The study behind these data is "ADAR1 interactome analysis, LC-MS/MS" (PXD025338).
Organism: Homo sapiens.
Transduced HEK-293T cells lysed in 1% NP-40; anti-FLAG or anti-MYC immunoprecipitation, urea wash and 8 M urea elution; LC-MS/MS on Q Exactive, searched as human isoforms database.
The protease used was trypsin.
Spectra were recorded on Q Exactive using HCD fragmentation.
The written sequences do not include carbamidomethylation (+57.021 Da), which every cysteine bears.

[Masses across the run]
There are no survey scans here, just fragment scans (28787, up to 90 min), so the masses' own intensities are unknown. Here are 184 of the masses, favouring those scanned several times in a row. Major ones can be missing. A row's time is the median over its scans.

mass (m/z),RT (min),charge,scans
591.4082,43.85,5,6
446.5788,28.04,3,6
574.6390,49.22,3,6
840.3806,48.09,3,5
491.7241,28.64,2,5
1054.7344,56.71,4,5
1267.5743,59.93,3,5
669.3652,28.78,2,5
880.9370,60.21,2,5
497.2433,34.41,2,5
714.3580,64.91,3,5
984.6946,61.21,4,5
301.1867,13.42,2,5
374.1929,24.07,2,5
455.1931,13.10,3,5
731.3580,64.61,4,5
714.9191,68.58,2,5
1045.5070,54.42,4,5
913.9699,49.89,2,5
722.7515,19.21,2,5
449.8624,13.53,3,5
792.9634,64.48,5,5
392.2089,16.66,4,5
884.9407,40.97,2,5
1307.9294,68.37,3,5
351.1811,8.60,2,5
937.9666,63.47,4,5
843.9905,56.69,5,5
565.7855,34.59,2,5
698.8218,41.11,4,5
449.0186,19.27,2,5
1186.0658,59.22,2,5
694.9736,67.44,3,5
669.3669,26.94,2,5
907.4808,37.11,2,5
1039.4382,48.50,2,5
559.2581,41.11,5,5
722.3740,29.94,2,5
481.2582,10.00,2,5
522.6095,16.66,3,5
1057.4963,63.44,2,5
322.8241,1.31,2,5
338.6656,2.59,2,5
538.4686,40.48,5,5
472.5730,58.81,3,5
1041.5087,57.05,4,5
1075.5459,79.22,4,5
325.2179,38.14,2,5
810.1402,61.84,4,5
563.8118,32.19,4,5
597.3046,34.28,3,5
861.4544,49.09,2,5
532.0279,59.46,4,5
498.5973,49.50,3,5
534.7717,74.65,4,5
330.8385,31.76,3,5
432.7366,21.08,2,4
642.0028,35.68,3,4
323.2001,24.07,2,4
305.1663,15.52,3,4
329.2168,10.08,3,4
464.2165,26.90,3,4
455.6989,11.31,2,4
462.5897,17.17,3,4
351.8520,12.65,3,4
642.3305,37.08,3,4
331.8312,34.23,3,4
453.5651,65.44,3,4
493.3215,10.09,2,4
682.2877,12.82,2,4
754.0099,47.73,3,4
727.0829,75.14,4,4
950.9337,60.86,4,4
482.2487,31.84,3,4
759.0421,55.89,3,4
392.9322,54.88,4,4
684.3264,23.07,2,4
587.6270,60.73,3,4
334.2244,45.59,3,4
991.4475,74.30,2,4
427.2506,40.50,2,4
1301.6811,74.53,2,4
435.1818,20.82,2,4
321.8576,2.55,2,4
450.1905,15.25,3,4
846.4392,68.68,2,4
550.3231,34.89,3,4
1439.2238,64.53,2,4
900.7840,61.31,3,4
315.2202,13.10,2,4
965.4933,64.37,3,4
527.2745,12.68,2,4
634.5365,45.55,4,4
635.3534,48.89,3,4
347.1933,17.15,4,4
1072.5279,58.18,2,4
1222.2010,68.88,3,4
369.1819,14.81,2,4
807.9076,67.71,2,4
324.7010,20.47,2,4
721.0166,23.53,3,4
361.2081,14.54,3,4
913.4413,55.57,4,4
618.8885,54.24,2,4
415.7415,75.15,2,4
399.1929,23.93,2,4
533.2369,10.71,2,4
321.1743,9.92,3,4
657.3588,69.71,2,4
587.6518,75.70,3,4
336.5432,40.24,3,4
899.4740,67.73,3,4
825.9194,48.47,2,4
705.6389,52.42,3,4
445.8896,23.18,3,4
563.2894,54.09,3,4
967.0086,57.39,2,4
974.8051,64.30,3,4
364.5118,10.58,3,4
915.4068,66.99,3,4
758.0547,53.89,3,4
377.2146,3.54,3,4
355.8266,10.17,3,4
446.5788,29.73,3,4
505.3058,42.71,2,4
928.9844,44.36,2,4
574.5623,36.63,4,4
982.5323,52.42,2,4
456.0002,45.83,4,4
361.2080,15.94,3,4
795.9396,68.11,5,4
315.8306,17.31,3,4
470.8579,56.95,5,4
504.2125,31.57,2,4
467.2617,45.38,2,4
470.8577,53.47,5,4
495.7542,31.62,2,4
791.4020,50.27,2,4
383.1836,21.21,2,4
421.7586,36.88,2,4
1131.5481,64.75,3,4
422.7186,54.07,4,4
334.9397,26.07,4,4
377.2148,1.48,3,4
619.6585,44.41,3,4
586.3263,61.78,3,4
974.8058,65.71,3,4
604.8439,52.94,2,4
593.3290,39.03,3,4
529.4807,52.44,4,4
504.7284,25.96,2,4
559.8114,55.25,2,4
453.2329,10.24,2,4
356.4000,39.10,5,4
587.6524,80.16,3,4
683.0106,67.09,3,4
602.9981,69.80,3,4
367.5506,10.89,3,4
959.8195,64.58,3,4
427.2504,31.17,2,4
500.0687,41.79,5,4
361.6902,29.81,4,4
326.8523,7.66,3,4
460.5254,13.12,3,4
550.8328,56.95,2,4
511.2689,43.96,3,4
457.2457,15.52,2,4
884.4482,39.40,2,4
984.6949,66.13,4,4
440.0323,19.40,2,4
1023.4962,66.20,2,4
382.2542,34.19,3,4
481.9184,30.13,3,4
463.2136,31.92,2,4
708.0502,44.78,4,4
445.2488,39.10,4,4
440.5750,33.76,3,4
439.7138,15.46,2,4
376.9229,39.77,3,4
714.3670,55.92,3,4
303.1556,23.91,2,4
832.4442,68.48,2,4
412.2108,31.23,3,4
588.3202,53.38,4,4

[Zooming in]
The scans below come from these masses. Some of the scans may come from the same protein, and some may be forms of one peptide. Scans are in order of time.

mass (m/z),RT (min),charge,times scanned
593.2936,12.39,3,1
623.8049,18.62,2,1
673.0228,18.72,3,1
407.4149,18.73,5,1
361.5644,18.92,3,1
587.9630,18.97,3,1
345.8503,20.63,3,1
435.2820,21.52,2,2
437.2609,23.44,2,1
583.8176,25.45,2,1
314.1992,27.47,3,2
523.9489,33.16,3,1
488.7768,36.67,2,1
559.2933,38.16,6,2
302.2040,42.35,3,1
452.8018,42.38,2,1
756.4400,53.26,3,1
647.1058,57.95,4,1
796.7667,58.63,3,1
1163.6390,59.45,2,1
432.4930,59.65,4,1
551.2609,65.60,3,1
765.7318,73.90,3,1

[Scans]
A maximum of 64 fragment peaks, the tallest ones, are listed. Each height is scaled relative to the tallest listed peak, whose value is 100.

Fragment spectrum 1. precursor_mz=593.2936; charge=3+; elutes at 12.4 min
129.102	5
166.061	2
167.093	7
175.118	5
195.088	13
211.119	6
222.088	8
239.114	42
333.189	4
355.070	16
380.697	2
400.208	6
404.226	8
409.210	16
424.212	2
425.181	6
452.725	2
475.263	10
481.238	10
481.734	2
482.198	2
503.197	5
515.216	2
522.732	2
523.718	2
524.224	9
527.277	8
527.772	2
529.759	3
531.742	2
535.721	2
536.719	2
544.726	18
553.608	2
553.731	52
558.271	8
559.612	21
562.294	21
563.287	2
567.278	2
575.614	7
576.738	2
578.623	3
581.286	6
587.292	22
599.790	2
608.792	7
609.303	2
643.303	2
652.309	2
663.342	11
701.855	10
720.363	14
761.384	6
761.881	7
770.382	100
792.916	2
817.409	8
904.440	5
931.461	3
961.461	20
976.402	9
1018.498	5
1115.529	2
Fragment assignments:
175.118 → y1
333.189 → y3
404.226 → y4
475.263 → y5
562.294 → y6
663.342 → y7
720.363 → y8
817.409 → y9
409.210 → y9(2+)
931.461 → y11
1018.498 → y12
701.855 → y15(2+)
770.382 → y16(2+)
559.612 → y17(3+)
239.114 → b2
380.697 → b6(2+)
424.212 → b7(2+)
904.440 → b8
452.725 → b8(2+)
961.461 → b9
481.238 → b9(2+)
529.759 → b10(2+)
1115.529 → b11
558.271 → b11(2+)
608.792 → b12(2+)
652.309 → b13(2+)
400.208 → y9-H2O(2+)
761.384 → y16-H2O(2+)
599.790 → b12-H2O(2+)
643.303 → b13-H2O(2+)
211.119 → a2
587.292 → precursor-H2O(3+)
761.881 → y16-H2O(2+)+i
Sequence: THHRVESGGPGTSAASAR
Probability: 99%
Other contenders: none found
Source protein: Multiple myeloma tumor-associated protein 2 (MMTAG2, Q9BU76)

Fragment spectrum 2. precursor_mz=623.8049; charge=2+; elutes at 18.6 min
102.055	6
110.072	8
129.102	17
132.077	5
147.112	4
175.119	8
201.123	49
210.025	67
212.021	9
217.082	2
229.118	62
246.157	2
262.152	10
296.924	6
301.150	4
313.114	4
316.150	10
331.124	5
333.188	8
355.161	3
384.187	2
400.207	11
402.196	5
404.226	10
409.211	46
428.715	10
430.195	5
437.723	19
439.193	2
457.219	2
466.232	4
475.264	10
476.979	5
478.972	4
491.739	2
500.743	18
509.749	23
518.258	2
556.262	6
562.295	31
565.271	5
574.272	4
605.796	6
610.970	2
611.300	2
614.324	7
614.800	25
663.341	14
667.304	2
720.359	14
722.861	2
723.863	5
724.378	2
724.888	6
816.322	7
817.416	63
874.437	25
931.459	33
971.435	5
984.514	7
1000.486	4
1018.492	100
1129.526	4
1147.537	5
Against scan 1, this peptide measures about 531.26 Da lighter. Shared peaks include that scan's y5, y6, y7, y8, y9, y9(2+), y11 and y12. Shifted by that mass: scan 1's b9 to 430.195 (b5 here).
Fragment assignments:
175.119 → y1
246.157 → y2
333.188 → y3
404.226 → y4
475.264 → y5
562.295 → y6
663.341 → y7
720.359 → y8
817.416 → y9
409.211 → y9(2+)
874.437 → y10
437.723 → y10(2+)
931.459 → y11
466.232 → y11(2+)
1018.492 → y12
509.749 → y12(2+)
1147.537 → y13
574.272 → y13(2+)
229.118 → b2
316.150 → b3
430.195 → b5
400.207 → y9-H2O(2+)
428.715 → y10-H2O(2+)
1000.486 → y12-H2O
500.743 → y12-H2O(2+)
1129.526 → y13-H2O
355.161 → b4-H2O
667.304 → b8-H2O
201.123 → a2
402.196 → a5
614.800 → precursor-H2O(2+)
217.082 → ES internal
301.150 → AASA internal
331.124 → ESGG internal
102.055 → E immonium
Sequence: VESGGPGTSAASAR
Probability: 99%
Other contenders: none found
Source protein: Multiple myeloma tumor-associated protein 2 (MMTAG2, Q9BU76)

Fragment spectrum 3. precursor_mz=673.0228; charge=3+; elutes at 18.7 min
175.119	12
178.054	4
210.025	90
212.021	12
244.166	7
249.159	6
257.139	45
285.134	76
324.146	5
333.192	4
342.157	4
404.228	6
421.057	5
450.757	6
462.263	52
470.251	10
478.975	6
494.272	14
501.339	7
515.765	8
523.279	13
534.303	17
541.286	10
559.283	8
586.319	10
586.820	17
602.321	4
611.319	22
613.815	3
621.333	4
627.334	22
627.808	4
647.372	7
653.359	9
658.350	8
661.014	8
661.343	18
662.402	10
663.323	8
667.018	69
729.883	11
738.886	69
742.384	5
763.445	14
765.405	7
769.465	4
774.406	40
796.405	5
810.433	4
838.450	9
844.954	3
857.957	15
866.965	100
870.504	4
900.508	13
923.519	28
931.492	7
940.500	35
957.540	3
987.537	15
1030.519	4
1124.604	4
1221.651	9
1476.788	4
Fragment assignments:
175.119 → y1
534.303 → y4
662.402 → y5
763.445 → y6
900.508 → y7
450.757 → y7(2+)
987.537 → y8
494.272 → y8(2+)
1124.604 → y9
1221.651 → y10
611.319 → y10(2+)
1476.788 → y13
738.886 → y13(2+)
774.406 → y14(2+)
838.450 → y15(2+)
866.965 → y16(2+)
940.500 → y17(2+)
627.334 → y17(3+)
285.134 → b2
342.157 → b3
470.251 → b4
541.286 → b5
796.405 → b8
1030.519 → b10
515.765 → b10(2+)
559.283 → b11(2+)
627.808 → b12(2+)
742.384 → b14(2+)
602.321 → y10-H2O(2+)
729.883 → y13-H2O(2+)
765.405 → y14-H2O(2+)
857.957 → y16-H2O(2+)
931.492 → y17-H2O(2+)
324.146 → b3-H2O
523.279 → b5-H2O
257.139 → a2
667.018 → precursor-H2O(3+)
333.192 → FGK internal
404.228 → FGKA internal
Sequence: HFGKAPGTPHSHTKPYVR
Probability: 99%
Other contenders: none found
Source protein: Large ribosomal subunit protein eL18 (RPL18, Q07020)

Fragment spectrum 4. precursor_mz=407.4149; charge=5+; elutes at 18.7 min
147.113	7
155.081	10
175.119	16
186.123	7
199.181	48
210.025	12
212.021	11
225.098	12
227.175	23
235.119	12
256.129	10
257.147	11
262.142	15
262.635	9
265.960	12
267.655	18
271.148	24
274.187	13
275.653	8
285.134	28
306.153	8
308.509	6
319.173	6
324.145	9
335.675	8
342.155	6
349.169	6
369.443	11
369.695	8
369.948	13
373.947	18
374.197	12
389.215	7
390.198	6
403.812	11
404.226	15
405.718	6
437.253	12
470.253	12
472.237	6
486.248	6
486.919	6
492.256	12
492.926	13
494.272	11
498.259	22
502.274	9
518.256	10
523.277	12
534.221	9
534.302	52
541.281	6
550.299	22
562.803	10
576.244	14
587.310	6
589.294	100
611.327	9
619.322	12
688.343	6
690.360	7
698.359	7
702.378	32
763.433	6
Relative to scan 3, the neutral mass is about 15.99 Da heavier. Shared peaks include that scan's b2, b3, b4, b5, y1, y4, y8(2+) and y10(2+).
Fragment assignments:
175.119 → y1
274.187 → y2
437.253 → y3
534.302 → y4
267.655 → y4(2+)
494.272 → y8(2+)
562.803 → y9(2+)
611.327 → y10(2+)
690.360 → y12(2+)
498.259 → y13(3+)
285.134 → b2
342.155 → b3
470.253 → b4
541.281 → b5
271.148 → b5(2+)
324.145 → b3-H2O
523.277 → b5-H2O
262.142 → b5-H2O(2+)
262.635 → b5-NH3(2+)
403.812 → precursor-H2O(5+)
256.129 → GTP internal
389.215 → KPY internal
404.226 → FGKA internal
Sequence: HFGKAP[Oxidation]GTPHSHTKPYVR
Probability: 65%
Other contenders: HFGKAPGTP[Oxidation]HSHTKPYVR (confidence 5%)
These differ only in where the modification sits.
Source protein: Large ribosomal subunit protein eL18 (RPL18, Q07020), if the peptide is right

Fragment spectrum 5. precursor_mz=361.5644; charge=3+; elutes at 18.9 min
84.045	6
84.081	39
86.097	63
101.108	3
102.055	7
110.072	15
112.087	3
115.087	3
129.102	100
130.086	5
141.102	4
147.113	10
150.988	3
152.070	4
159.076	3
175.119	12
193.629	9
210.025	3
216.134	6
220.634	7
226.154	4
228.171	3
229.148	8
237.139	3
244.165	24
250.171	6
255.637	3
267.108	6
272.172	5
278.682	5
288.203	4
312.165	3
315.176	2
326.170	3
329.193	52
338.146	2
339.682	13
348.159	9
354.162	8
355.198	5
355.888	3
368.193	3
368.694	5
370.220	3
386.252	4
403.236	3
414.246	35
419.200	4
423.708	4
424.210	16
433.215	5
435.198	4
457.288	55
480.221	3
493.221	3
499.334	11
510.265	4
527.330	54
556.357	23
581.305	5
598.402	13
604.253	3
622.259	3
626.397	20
Fragment assignments:
175.119 → y1
272.172 → y2
329.193 → y3
457.288 → y4
229.148 → y4(2+)
556.357 → y5
278.682 → y5(2+)
315.176 → b3
414.246 → b4
527.330 → b5
626.397 → b6
312.165 → y3-NH3
220.634 → y4-NH3(2+)
386.252 → a4
499.334 → a5
598.402 → a6
355.888 → precursor-NH3(3+)
228.171 → VK internal
84.081 → K-NH3 immonium
86.097 → L/I immonium
101.108 → K immonium
112.087 → R-NH3 immonium
Sequence: GRTVIVKGPR
Probability: 98%
Other contenders: none found
Source protein: Large ribosomal subunit protein uL6 (RPL9, P32969)

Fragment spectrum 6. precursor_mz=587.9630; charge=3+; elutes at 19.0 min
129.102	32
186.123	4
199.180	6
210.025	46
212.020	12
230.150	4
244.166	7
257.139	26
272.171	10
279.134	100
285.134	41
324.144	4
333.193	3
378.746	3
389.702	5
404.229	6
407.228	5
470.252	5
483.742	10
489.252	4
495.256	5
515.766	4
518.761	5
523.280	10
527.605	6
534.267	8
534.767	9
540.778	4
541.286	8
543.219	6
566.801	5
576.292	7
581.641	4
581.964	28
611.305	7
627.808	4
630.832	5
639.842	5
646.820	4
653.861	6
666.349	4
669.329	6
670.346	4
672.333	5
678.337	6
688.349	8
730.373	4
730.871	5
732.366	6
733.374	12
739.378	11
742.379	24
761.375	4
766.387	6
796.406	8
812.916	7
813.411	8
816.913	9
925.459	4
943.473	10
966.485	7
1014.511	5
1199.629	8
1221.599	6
Relative to scan 3, the neutral mass is about 255.18 Da lighter. The peaks in common include scan 3's b2, b4, b5, b8, b10(2+), b12(2+) and b14(2+). Shifted by that mass, divided by the ion's charge: that scan's y5 to 407.228 (y3 here), y8 to 732.366 (y6 here), y10 to 966.485 (y8 here), y13 to 1221.599 (y11 here), y13(2+) to 611.305 (y11(2+) here).
Fragment assignments:
279.134 → y2
407.228 → y3
732.366 → y6
966.485 → y8
483.742 → y8(2+)
534.267 → y9(2+)
1221.599 → y11
611.305 → y11(2+)
646.820 → y12(2+)
739.378 → y14(2+)
812.916 → y15(2+)
285.134 → b2
470.252 → b4
541.286 → b5
796.406 → b8
515.766 → b10(2+)
627.808 → b12(2+)
678.337 → b13(2+)
742.379 → b14(2+)
730.373 → y14-H2O(2+)
730.871 → y14-NH3(2+)
324.144 → b3-H2O
523.280 → b5-H2O
389.702 → b8-H2O(2+)
669.329 → b13-H2O(2+)
733.374 → b14-H2O(2+)
257.139 → a2
581.964 → precursor-H2O(3+)
186.123 → GK internal
230.150 → TK internal
333.193 → FGK internal
404.229 → FGKA internal
688.349 → PHSHTK internal
534.767 → y9(2+)+i
813.411 → y15(2+)+i
Sequence: HFGKAPGTPHSHTKPY
Probability: 99%
Other contenders: none found
Source protein: Large ribosomal subunit protein eL18 (RPL18, Q07020)

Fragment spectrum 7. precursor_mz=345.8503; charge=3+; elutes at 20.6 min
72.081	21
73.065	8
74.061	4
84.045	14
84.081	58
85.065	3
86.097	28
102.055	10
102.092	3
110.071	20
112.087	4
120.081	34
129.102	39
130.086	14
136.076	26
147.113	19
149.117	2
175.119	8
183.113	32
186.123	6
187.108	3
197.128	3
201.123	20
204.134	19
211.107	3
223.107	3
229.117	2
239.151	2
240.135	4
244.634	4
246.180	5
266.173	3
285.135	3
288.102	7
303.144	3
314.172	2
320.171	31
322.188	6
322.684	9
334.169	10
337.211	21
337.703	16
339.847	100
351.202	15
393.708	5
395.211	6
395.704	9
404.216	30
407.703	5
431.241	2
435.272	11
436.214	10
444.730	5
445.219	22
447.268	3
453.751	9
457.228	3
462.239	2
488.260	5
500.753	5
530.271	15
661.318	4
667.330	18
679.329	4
Fragment assignments:
147.113 → y1
74.061 → y1(2+)
204.134 → y2
351.202 → y3
488.260 → y4
244.634 → y4(2+)
322.684 → y5(2+)
404.216 → y6(2+)
453.751 → y7(2+)
229.117 → b2
445.219 → b7(2+)
129.102 → y1-H2O
130.086 → y1-NH3
186.123 → y2-H2O
187.108 → y2-NH3
314.172 → y5-NH3(2+)
395.704 → y6-NH3(2+)
211.107 → b2-H2O
530.271 → b4-H2O
667.330 → b5-H2O
334.169 → b5-H2O(2+)
407.703 → b6-H2O(2+)
436.214 → b7-H2O(2+)
102.055 → a1
201.123 → a2
339.847 → precursor-H2O(3+)
285.135 → HF internal
320.171 → YR internal
457.228 → YRH internal
72.081 → V immonium
84.045 → E-H2O immonium
84.081 → K-NH3 immonium
110.071 → H immonium
112.087 → R-NH3 immonium
120.081 → F immonium
136.076 → Y immonium
Sequence: EVYRHFGK
Probability: 99%
Other contenders: none found
Source protein: Large ribosomal subunit protein eL18 (RPL18, Q07020)

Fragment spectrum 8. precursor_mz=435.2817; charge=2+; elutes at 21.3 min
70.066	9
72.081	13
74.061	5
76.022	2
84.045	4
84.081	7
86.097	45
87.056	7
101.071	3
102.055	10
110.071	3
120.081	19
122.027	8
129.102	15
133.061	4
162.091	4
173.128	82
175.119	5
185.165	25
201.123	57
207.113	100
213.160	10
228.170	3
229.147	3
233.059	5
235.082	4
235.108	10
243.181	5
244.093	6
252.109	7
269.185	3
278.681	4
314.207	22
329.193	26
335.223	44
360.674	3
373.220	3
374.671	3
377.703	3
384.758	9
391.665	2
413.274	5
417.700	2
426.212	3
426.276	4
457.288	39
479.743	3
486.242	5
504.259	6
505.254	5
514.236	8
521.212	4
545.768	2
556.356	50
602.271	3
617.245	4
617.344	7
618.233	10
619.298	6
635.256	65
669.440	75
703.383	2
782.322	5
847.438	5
Against scan 5, the neutral mass is about 213.12 Da lighter. Recurring here: scan 5's y1, y3, y4, y4(2+), y5 and y5(2+). Shifted by that mass: that scan's b4 to 201.123 (b2 here), b5 to 314.207 (b3 here), b6 to 413.274 (b4 here).
Fragment assignments:
175.119 → y1
329.193 → y3
457.288 → y4
229.147 → y4(2+)
556.356 → y5
278.681 → y5(2+)
669.440 → y6
335.223 → y6(2+)
384.758 → y7(2+)
201.123 → b2
314.207 → b3
413.274 → b4
74.061 → a1
173.128 → a2
426.276 → precursor-H2O(2+)
185.165 → VI-CO internal
213.160 → VI internal
228.170 → VK internal
70.066 → P immonium
72.081 → V immonium
84.081 → K-NH3 immonium
86.097 → L/I immonium
Sequence: TVIVKGPR
Probability: 99%
Other contenders: none found
Source protein: Large ribosomal subunit protein uL6 (RPL9, P32969)

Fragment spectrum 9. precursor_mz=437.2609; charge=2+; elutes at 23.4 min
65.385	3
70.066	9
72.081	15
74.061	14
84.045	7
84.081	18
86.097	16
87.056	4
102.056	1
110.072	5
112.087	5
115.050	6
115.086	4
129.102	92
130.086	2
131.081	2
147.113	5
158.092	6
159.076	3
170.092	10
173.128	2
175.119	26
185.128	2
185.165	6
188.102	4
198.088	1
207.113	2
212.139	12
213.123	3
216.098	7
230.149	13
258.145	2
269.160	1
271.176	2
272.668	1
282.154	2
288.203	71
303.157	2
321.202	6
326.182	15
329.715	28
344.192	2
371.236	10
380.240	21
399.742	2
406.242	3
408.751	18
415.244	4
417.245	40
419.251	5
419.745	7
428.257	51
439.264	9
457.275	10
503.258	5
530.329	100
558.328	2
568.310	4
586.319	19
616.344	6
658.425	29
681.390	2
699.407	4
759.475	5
Fragment assignments:
175.119 → y1
288.203 → y2
417.245 → y3
530.329 → y4
658.425 → y5
329.715 → y5(2+)
759.475 → y6
380.240 → y6(2+)
216.098 → b2
344.192 → b3
457.275 → b4
586.319 → b5
699.407 → b6
158.092 → y1-NH3
271.176 → y2-NH3
321.202 → y5-NH3(2+)
371.236 → y6-H2O(2+)
198.088 → b2-H2O
326.182 → b3-H2O
439.264 → b4-H2O
568.310 → b5-H2O
681.390 → b6-H2O
87.056 → a1
188.102 → a2
558.328 → a5
428.257 → precursor-H2O(2+)
212.139 → TK-H2O internal
230.149 → TK internal
74.061 → T immonium
84.045 → E-H2O immonium
84.081 → K-NH3 immonium
86.097 → L/I immonium
102.056 → E immonium
112.087 → R-NH3 immonium
Sequence: NTKLELR
Probability: 99%
Other contenders: none found
Source protein: RNA-binding protein 26 (RBM26, Q5T8P6)

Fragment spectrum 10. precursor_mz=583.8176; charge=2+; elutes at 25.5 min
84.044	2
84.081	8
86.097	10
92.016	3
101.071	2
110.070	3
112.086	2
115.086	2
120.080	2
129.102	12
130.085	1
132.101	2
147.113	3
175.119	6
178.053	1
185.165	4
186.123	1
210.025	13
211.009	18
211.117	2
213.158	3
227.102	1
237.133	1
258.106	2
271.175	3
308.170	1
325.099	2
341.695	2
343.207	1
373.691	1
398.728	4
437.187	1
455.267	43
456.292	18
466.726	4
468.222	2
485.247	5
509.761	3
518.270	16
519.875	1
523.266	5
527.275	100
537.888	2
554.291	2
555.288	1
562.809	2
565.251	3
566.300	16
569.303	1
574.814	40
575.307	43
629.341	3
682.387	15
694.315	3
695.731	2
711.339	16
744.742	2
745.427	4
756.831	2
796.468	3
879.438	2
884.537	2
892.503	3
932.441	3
Fragment assignments: none made
Sequence: not identified

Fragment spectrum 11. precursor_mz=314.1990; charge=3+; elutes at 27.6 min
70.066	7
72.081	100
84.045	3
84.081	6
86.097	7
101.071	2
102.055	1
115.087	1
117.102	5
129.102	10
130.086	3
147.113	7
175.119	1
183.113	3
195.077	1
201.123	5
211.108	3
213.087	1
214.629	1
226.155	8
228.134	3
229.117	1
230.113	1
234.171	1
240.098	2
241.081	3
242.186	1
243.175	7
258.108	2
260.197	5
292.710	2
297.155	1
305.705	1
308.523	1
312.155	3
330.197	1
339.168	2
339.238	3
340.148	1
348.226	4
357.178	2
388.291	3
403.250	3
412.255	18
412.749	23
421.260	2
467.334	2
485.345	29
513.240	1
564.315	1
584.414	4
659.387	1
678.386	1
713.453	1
Fragment assignments:
147.113 → y1
260.197 → y2
388.291 → y3
485.345 → y4
243.175 → y4(2+)
584.414 → y5
292.710 → y5(2+)
713.453 → y6
421.260 → y7(2+)
228.134 → b2
357.178 → b3
129.102 → y1-H2O
130.086 → y1-NH3
242.186 → y2-H2O
467.334 → y4-H2O
348.226 → y6-H2O(2+)
412.255 → y7-H2O(2+)
412.749 → y7-NH3(2+)
211.108 → b2-NH3
339.168 → b3-H2O
340.148 → b3-NH3
308.523 → precursor-NH3(3+)
201.123 → EV-CO internal
226.155 → PK internal
229.117 → EV internal
230.113 → QE-CO internal
240.098 → QE-H2O internal
258.108 → QE internal
339.238 → PKL internal
70.066 → P immonium
72.081 → V immonium
84.045 → E-H2O immonium
84.081 → K-NH3 immonium
86.097 → L/I immonium
101.071 → Q immonium
102.055 → E immonium
Sequence: VQEVPKLK
Probability: 99%
Other contenders: none found
Source protein: Large ribosomal subunit protein eL18 (RPL18, Q07020)

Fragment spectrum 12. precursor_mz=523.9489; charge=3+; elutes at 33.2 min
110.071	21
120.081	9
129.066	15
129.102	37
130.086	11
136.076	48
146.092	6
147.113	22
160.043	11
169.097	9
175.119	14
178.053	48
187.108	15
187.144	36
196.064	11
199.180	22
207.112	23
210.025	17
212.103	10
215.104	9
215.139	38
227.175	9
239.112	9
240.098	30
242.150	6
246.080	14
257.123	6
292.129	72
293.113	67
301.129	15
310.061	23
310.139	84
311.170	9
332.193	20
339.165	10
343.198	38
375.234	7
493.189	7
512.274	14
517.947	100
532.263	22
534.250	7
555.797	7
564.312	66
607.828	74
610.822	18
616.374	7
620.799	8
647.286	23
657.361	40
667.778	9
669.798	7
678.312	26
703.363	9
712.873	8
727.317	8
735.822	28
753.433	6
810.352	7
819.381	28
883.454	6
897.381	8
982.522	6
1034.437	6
Fragment assignments:
147.113 → y1
332.193 → y3
534.250 → y5
564.312 → y10(2+)
607.828 → y11(2+)
657.361 → y12(2+)
257.123 → b2
129.102 → y1-H2O
130.086 → y1-NH3
555.797 → y10-NH3(2+)
712.873 → y13-NH3(2+)
239.112 → b2-H2O
240.098 → b2-NH3
339.165 → b3-NH3
610.822 → b11-H2O(2+)
703.363 → b13-H2O(2+)
517.947 → precursor-H2O(3+)
Sequence: QQVSPIRNLSDGQK
Probability: 90%
Other contenders: none found
Source protein: ATP-binding cassette sub-family F member 2 (ABCF2, Q9UG63)

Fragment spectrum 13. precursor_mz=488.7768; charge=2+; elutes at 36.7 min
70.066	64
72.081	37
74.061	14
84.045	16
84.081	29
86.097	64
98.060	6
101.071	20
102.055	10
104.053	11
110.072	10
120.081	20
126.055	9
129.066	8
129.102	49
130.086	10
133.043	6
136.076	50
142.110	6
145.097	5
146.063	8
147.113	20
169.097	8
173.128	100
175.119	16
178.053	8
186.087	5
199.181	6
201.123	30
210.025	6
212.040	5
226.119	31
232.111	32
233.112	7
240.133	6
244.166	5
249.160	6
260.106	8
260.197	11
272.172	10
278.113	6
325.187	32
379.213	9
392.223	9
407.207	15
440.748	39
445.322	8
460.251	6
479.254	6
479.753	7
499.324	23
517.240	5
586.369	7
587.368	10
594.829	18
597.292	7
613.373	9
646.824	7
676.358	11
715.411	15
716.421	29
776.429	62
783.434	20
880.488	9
Fragment assignments:
147.113 → y1
260.197 → y2
499.324 → y5
776.429 → y7
201.123 → b2
129.102 → y1-H2O
130.086 → y1-NH3
74.061 → a1
173.128 → a2
169.097 → PA internal
240.133 → PAA internal
278.113 → YN internal
70.066 → P immonium
72.081 → V immonium
84.081 → K-NH3 immonium
86.097 → L/I immonium
136.076 → Y immonium
Sequence: TVYNPAALK
Probability: 99%
Other contenders: none found
Source protein: RNA-binding protein 26 (RBM26, Q5T8P6)

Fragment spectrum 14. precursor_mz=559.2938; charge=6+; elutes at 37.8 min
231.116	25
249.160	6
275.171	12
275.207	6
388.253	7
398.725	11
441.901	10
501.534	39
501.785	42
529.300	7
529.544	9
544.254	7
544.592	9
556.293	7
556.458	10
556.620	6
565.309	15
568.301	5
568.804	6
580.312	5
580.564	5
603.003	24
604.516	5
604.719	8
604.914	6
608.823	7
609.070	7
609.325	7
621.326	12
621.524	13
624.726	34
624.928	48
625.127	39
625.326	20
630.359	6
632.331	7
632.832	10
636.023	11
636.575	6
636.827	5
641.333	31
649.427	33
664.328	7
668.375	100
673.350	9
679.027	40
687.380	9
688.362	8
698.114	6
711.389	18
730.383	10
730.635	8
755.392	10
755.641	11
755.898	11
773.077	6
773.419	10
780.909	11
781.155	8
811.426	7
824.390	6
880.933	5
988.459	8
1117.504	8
Fragment assignments: none made
Sequence: no peptide assigned

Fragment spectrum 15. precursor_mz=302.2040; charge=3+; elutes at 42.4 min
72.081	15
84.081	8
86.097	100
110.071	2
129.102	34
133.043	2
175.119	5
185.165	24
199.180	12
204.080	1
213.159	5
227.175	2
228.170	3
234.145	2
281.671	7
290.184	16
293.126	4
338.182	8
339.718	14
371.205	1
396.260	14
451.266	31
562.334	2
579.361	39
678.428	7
Fragment assignments:
175.119 → y1
338.182 → y2
451.266 → y3
579.361 → y4
290.184 → y4(2+)
678.428 → y5
339.718 → y5(2+)
396.260 → y6(2+)
227.175 → b2
562.334 → y4-NH3
281.671 → y4-NH3(2+)
199.180 → a2
185.165 → LV-CO internal
213.159 → LV internal
228.170 → VK internal
72.081 → V immonium
84.081 → K-NH3 immonium
86.097 → L/I immonium
Sequence: LLVKLYR
Probability: 99%
Other contenders: none found
Source protein: Large ribosomal subunit protein eL18 (RPL18, Q07020) (or a close relative)

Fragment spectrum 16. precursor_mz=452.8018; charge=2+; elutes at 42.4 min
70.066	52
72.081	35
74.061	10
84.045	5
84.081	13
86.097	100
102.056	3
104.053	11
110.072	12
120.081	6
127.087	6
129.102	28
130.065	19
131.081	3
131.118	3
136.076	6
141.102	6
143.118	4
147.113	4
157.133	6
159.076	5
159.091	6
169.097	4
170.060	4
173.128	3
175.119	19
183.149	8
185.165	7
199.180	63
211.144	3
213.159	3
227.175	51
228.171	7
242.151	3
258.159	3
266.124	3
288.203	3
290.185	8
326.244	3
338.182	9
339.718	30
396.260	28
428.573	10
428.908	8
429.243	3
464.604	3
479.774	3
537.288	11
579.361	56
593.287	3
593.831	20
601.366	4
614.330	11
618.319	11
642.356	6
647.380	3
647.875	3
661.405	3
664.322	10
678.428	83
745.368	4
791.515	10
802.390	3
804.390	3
Same neutral mass as scan 15, at another charge and at about the same time. Shared peaks include scan 15's b2, y1, y2, y4, y4(2+), y5, y5(2+) and y6(2+).
Fragment assignments:
175.119 → y1
338.182 → y2
579.361 → y4
290.185 → y4(2+)
678.428 → y5
339.718 → y5(2+)
791.515 → y6
396.260 → y6(2+)
227.175 → b2
326.244 → b3
661.405 → y5-NH3
199.180 → a2
185.165 → LV-CO internal
213.159 → LV internal
228.171 → VK internal
72.081 → V immonium
84.081 → K-NH3 immonium
86.097 → L/I immonium
136.076 → Y immonium
Sequence: LLVKLYR
Probability: 95%
Other contenders: none found
Source protein: Large ribosomal subunit protein eL18 (RPL18, Q07020) (or a close relative)

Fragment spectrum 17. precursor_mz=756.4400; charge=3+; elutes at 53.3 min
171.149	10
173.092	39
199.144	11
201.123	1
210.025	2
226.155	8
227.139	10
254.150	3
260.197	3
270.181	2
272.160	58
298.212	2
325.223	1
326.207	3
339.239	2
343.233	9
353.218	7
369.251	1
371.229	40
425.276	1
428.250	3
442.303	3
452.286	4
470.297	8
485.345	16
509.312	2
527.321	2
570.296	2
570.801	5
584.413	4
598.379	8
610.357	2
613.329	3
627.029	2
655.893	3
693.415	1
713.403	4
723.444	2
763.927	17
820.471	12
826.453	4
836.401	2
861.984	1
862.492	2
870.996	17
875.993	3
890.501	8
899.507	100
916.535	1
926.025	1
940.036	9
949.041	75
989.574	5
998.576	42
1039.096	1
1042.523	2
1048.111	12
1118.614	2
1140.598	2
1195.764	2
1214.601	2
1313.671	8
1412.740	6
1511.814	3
Relative to scan 11, this peptide measures about 1326.72 Da heavier. Recurring here: that scan's y2, y4 and y5.
Fragment assignments:
260.197 → y2
485.345 → y4
584.413 → y5
598.379 → y10(2+)
655.893 → y11(2+)
713.403 → y12(2+)
763.927 → y13(2+)
820.471 → y14(2+)
870.996 → y15(2+)
899.507 → y16(2+)
949.041 → y17(2+)
998.576 → y18(2+)
1048.111 → y19(2+)
173.092 → b2
272.160 → b3
371.229 → b4
470.297 → b5
527.321 → b6
861.984 → y15-H2O(2+)
890.501 → y16-H2O(2+)
940.036 → y17-H2O(2+)
989.574 → y18-H2O(2+)
1039.096 → y19-H2O(2+)
254.150 → b3-H2O
353.218 → b4-H2O
452.286 → b5-H2O
509.312 → b6-H2O
610.357 → b7-H2O
723.444 → b8-H2O
343.233 → a4
442.303 → a5
171.149 → VV-CO internal
199.144 → VV internal
226.155 → PK internal
270.181 → AVV internal
298.212 → VVV internal
325.223 → VPK internal
339.239 → PKL internal
369.251 → AVVV internal
862.492 → y15-H2O(2+)+i
Sequence: TAVVVGTITDDVRVQEVPKLK
Probability: 99%
Other contenders: none found
Source protein: Large ribosomal subunit protein eL18 (RPL18, Q07020)

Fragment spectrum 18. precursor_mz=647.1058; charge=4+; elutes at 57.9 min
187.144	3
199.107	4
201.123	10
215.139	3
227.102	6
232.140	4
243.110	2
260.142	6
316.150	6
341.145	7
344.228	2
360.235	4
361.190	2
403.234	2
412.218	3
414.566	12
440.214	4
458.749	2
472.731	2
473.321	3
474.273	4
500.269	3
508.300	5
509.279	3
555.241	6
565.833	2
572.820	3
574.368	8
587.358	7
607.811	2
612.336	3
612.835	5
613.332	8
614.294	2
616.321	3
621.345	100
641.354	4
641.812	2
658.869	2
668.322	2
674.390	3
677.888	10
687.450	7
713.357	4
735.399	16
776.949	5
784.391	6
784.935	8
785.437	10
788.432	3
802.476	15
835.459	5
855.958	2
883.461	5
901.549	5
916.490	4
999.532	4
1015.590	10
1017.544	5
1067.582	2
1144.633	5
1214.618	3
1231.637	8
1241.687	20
Fragment assignments:
232.140 → y2
360.235 → y3
473.321 → y4
574.368 → y5
687.450 → y6
344.228 → y6(2+)
802.476 → y7
901.549 → y8
1015.590 → y9
508.300 → y9(2+)
1144.633 → y10
572.820 → y10(2+)
1241.687 → y11
621.345 → y11(2+)
414.566 → y11(3+)
677.888 → y12(2+)
735.399 → y13(2+)
784.935 → y14(2+)
835.459 → y15(2+)
260.142 → b2
361.190 → b3
474.273 → b4
587.358 → b5
674.390 → b6
788.432 → b7
916.490 → b8
458.749 → b8(2+)
1017.544 → b9
509.279 → b9(2+)
1231.637 → b11
616.321 → b11(2+)
612.336 → y11-H2O(2+)
612.835 → y11-NH3(2+)
999.532 → b9-H2O
500.269 → b9-H2O(2+)
1214.618 → b11-NH3
607.811 → b11-NH3(2+)
883.461 → b16-H2O(2+)
187.144 → TI-CO internal
199.107 → PE-CO internal
201.123 → LS internal
215.139 → TI internal
227.102 → PE internal
243.110 → NQ internal
316.150 → TVD internal
341.145 → PEN internal
440.214 → PENV internal
555.241 → PENVD internal
668.322 → PENVDI internal
785.437 → y14(2+)+i
Sequence: MKTILSNQTVDIPENVDITLKGR
Probability: 99%
Other contenders: none found
Source protein: Large ribosomal subunit protein uL6 (RPL9, P32969)

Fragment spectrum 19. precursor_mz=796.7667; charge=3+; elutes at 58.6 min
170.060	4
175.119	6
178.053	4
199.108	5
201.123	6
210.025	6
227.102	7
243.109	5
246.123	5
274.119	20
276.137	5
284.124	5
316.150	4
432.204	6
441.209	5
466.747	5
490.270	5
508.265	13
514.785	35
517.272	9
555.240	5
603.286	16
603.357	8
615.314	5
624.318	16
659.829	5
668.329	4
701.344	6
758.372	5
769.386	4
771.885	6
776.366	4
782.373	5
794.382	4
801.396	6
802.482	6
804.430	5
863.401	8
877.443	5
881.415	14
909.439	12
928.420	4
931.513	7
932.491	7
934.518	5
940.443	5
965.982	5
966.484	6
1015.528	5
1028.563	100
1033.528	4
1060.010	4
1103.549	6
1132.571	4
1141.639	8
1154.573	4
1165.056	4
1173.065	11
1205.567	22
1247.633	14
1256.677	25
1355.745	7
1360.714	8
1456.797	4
Fragment assignments:
931.513 → y8
1028.563 → y9
514.785 → y9(2+)
1141.639 → y10
1256.677 → y11
1355.745 → y12
1456.797 → y13
276.137 → b2
490.270 → b4
603.357 → b5
804.430 → b7
932.491 → b8
466.747 → b8(2+)
1033.528 → b9
517.272 → b9(2+)
1247.633 → b11
624.318 → b11(2+)
1360.714 → b12
1015.528 → b9-H2O
508.265 → b9-H2O(2+)
615.314 → b11-H2O(2+)
199.108 → PE-CO internal
201.123 → LS internal
227.102 → PE internal
243.109 → NQ internal
316.150 → TVD internal
555.240 → PENVD internal
668.329 → PENVDI internal
Sequence: M[Oxidation]KTILSNQTVDIPENVDITLK
Probability: 90%
Other contenders: none found
Source protein: Large ribosomal subunit protein uL6 (RPL9, P32969)

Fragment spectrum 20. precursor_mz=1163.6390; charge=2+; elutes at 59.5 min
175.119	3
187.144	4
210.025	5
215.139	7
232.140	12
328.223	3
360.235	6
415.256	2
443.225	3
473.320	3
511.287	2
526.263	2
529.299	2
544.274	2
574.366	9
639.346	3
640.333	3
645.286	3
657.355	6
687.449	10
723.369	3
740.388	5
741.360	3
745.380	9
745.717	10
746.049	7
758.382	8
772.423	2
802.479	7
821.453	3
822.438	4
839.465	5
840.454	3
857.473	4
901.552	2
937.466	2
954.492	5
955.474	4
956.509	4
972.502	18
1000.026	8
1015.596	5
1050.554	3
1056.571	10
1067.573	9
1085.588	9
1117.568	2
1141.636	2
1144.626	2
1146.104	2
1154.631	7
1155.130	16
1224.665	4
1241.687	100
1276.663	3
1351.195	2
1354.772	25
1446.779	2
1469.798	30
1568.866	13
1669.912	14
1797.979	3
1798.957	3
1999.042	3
Compared with scan 18, this peptide measures about 259.13 Da lighter. Shared peaks include that scan's y4, y5, y6, y7, y8, y9, y10 and y11. Moved by the same mass: scan 18's b4 to 215.139 (b2 here), b5 to 328.223 (b3 here), b6 to 415.256 (b4 here), b7 to 529.299 (b5 here), b8 to 657.355 (b6 here).
Fragment assignments:
175.119 → y1
232.140 → y2
360.235 → y3
473.320 → y4
574.366 → y5
687.449 → y6
802.479 → y7
901.552 → y8
1015.596 → y9
1144.626 → y10
1241.687 → y11
1354.772 → y12
1469.798 → y13
1568.866 → y14
1669.912 → y15
1797.979 → y16
956.509 → y17(2+)
1999.042 → y18
1000.026 → y18(2+)
1056.571 → y19(2+)
215.139 → b2
328.223 → b3
415.256 → b4
529.299 → b5
657.355 → b6
857.473 → b8
972.502 → b9
1085.588 → b10
1224.665 → y11-NH3
511.287 → b5-H2O
639.346 → b6-H2O
640.333 → b6-NH3
740.388 → b7-H2O
839.465 → b8-H2O
840.454 → b8-NH3
954.492 → b9-H2O
955.474 → b9-NH3
1067.573 → b10-H2O
187.144 → a2
1154.631 → precursor-H2O(2+)
1155.130 → precursor-NH3(2+)
443.225 → LSNQ internal
Sequence: TILSNQTVDIPENVDITLKGR
Probability: 99%
Other contenders: none found
Source protein: Large ribosomal subunit protein uL6 (RPL9, P32969)

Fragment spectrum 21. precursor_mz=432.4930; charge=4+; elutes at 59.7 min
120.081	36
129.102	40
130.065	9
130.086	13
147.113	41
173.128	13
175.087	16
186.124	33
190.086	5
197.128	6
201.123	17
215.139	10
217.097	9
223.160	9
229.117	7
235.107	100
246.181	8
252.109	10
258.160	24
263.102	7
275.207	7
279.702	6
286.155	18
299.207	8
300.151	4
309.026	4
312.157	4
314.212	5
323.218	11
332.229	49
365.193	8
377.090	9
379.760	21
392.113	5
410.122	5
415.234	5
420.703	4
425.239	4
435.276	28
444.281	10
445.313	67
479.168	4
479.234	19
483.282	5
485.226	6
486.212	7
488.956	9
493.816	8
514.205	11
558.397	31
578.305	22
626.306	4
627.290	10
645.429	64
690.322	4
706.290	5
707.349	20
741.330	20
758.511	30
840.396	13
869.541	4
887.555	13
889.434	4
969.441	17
Fragment assignments:
147.113 → y1
275.207 → y2
332.229 → y3
445.313 → y4
223.160 → y4(2+)
558.397 → y5
279.702 → y5(2+)
645.429 → y6
323.218 → y6(2+)
758.511 → y7
379.760 → y7(2+)
887.555 → y8
444.281 → y8(2+)
493.816 → y9(2+)
488.956 → y13(3+)
263.102 → b2
514.205 → b4
627.290 → b5
741.330 → b6
840.396 → b7
420.703 → b7(2+)
969.441 → b8
485.226 → b8(2+)
129.102 → y1-H2O
130.086 → y1-NH3
314.212 → y6-H2O(2+)
869.541 → y8-H2O
435.276 → y8-H2O(2+)
235.107 → a2
486.212 → a4
173.128 → LS-CO internal
186.124 → GK internal
201.123 → LS internal
229.117 → VE internal
252.109 → NH internal
299.207 → LGK internal
365.193 → NHI internal
479.234 → NHIN internal
120.081 → F immonium
Sequence: DFNHINVELSLLGKK
Probability: 99%
Other contenders: none found
Source protein: Large ribosomal subunit protein uL6 (RPL9, P32969)

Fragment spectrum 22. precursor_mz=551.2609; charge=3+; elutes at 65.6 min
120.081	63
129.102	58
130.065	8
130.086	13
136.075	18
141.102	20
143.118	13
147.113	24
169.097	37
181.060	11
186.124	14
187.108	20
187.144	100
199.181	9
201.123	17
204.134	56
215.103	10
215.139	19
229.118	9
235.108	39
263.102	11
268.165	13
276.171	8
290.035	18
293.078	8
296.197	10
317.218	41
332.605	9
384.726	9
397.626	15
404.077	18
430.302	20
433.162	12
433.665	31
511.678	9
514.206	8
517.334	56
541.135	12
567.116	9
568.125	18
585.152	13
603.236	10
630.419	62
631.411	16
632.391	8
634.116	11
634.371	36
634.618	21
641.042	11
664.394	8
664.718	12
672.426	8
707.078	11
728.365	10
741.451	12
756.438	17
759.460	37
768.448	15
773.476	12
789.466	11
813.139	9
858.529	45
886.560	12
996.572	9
Fragment assignments:
147.113 → y1
204.134 → y2
317.218 → y3
430.302 → y4
517.334 → y5
630.419 → y6
759.460 → y7
858.529 → y8
567.116 → b4
397.626 → b6(2+)
511.678 → b8(2+)
129.102 → y1-H2O
130.086 → y1-NH3
186.124 → y2-H2O
187.108 → y2-NH3
741.451 → y7-H2O
120.081 → F immonium
Sequence: DFNHINVELSLLGK + an iron(III) ion in place of three protons (+52.911 Da) (site open)
Probability: 90%
Other contenders: none found
Source protein: Large ribosomal subunit protein uL6 (RPL9, P32969)

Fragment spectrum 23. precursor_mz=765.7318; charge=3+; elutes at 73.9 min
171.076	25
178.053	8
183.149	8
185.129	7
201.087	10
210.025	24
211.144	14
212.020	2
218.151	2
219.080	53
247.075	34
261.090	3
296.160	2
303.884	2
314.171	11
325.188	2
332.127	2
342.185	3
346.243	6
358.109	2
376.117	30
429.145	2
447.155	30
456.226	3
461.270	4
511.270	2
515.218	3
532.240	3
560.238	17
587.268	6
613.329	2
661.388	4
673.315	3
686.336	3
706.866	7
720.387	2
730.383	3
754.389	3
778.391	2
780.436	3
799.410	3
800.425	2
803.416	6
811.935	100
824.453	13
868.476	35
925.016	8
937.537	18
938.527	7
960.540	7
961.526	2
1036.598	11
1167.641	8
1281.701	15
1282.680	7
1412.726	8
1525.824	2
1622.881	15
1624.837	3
Fragment assignments:
218.151 → y2
346.243 → y3
461.270 → y4
661.388 → y6
824.453 → y7
937.537 → y8
1036.598 → y9
1167.641 → y10
1281.701 → y11
1412.726 → y12
706.866 → y12(2+)
1525.824 → y13
1622.881 → y14
811.935 → y14(2+)
868.476 → y15(2+)
925.016 → y16(2+)
960.540 → y17(2+)
247.075 → b2
376.117 → b3
447.155 → b4
560.238 → b5
673.315 → b6
803.416 → y14-NH3(2+)
358.109 → b3-H2O
429.145 → b4-H2O
219.080 → a2
532.240 → a5
183.149 → LP-CO internal
185.129 → AL internal
201.087 → EA internal
211.144 → LP internal
261.090 → ME internal
296.160 → EAL-H2O internal
314.171 → EAL internal
332.127 → MEA internal
342.185 → PLM internal
456.226 → PLMN internal
587.268 → PLMNM internal
686.336 → PLMNMV internal
Sequence: DMEALLPLMNMVIYSIDKAK
Probability: 99%
Other contenders: none found
Source protein: PAT complex subunit CCDC47 (CCDC47, Q96A33)

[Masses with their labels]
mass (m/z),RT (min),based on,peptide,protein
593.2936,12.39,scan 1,THHRVESGGPGTSAASAR,MMTAG2
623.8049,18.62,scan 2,VESGGPGTSAASAR,MMTAG2
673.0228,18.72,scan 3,HFGKAPGTPHSHTKPYVR,RPL18
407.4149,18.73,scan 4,HFGKAP[Oxidation]GTPHSHTKPYVR (uncertain),"RPL18, if the peptide is right"
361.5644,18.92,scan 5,GRTVIVKGPR,RPL9
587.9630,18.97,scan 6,HFGKAPGTPHSHTKPY,RPL18
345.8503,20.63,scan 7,EVYRHFGK,RPL18
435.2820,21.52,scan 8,TVIVKGPR,RPL9
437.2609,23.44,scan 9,NTKLELR,RBM26
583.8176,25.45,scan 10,no label,-
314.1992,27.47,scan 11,VQEVPKLK,RPL18
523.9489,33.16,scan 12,QQVSPIRNLSDGQK,ABCF2
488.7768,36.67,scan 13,TVYNPAALK,RBM26
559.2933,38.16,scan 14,no label,-
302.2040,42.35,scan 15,LLVKLYR,RPL18 (or a close relative)
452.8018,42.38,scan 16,LLVKLYR,RPL18 (or a close relative)
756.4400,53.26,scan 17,TAVVVGTITDDVRVQEVPKLK,RPL18
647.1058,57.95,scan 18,MKTILSNQTVDIPENVDITLKGR,RPL9
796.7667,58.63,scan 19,M[Oxidation]KTILSNQTVDIPENVDITLK,RPL9
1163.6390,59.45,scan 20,TILSNQTVDIPENVDITLKGR,RPL9
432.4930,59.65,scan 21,DFNHINVELSLLGKK,RPL9
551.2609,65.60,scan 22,"DFNHINVELSLLGK and an iron(III) ion in place of three protons (+52.911 Da), position not fixed by the fragments",RPL9
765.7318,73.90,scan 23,DMEALLPLMNMVIYSIDKAK,CCDC47

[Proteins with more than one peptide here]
- Scans 1 and 2: 2 peptides of Multiple myeloma tumor-associated protein 2 (MMTAG2, Q9BU76). These scans cover residues 149-166 of its 263 residues.
- Scans 3, 6, 7, 11, 15, 16 and 17: 6 peptides of Large ribosomal subunit protein eL18 (RPL18, Q07020). These scans cover residues 27-33, 79-99 and 147-168 of its 188 residues. 1 of the peptides could also come from a close relative. Scan 4 may belong here too.
- Scans 5, 8, 18, 19, 20, 21 and 22: 7 peptides of Large ribosomal subunit protein uL6 (RPL9, P32969). These scans cover residues 1-31 and 37-51 of its 192 residues.
- Scans 9 and 13: 2 peptides of RNA-binding protein 26 (RBM26, Q5T8P6). These scans cover residues 531-537 and 697-705 of its 1007 residues.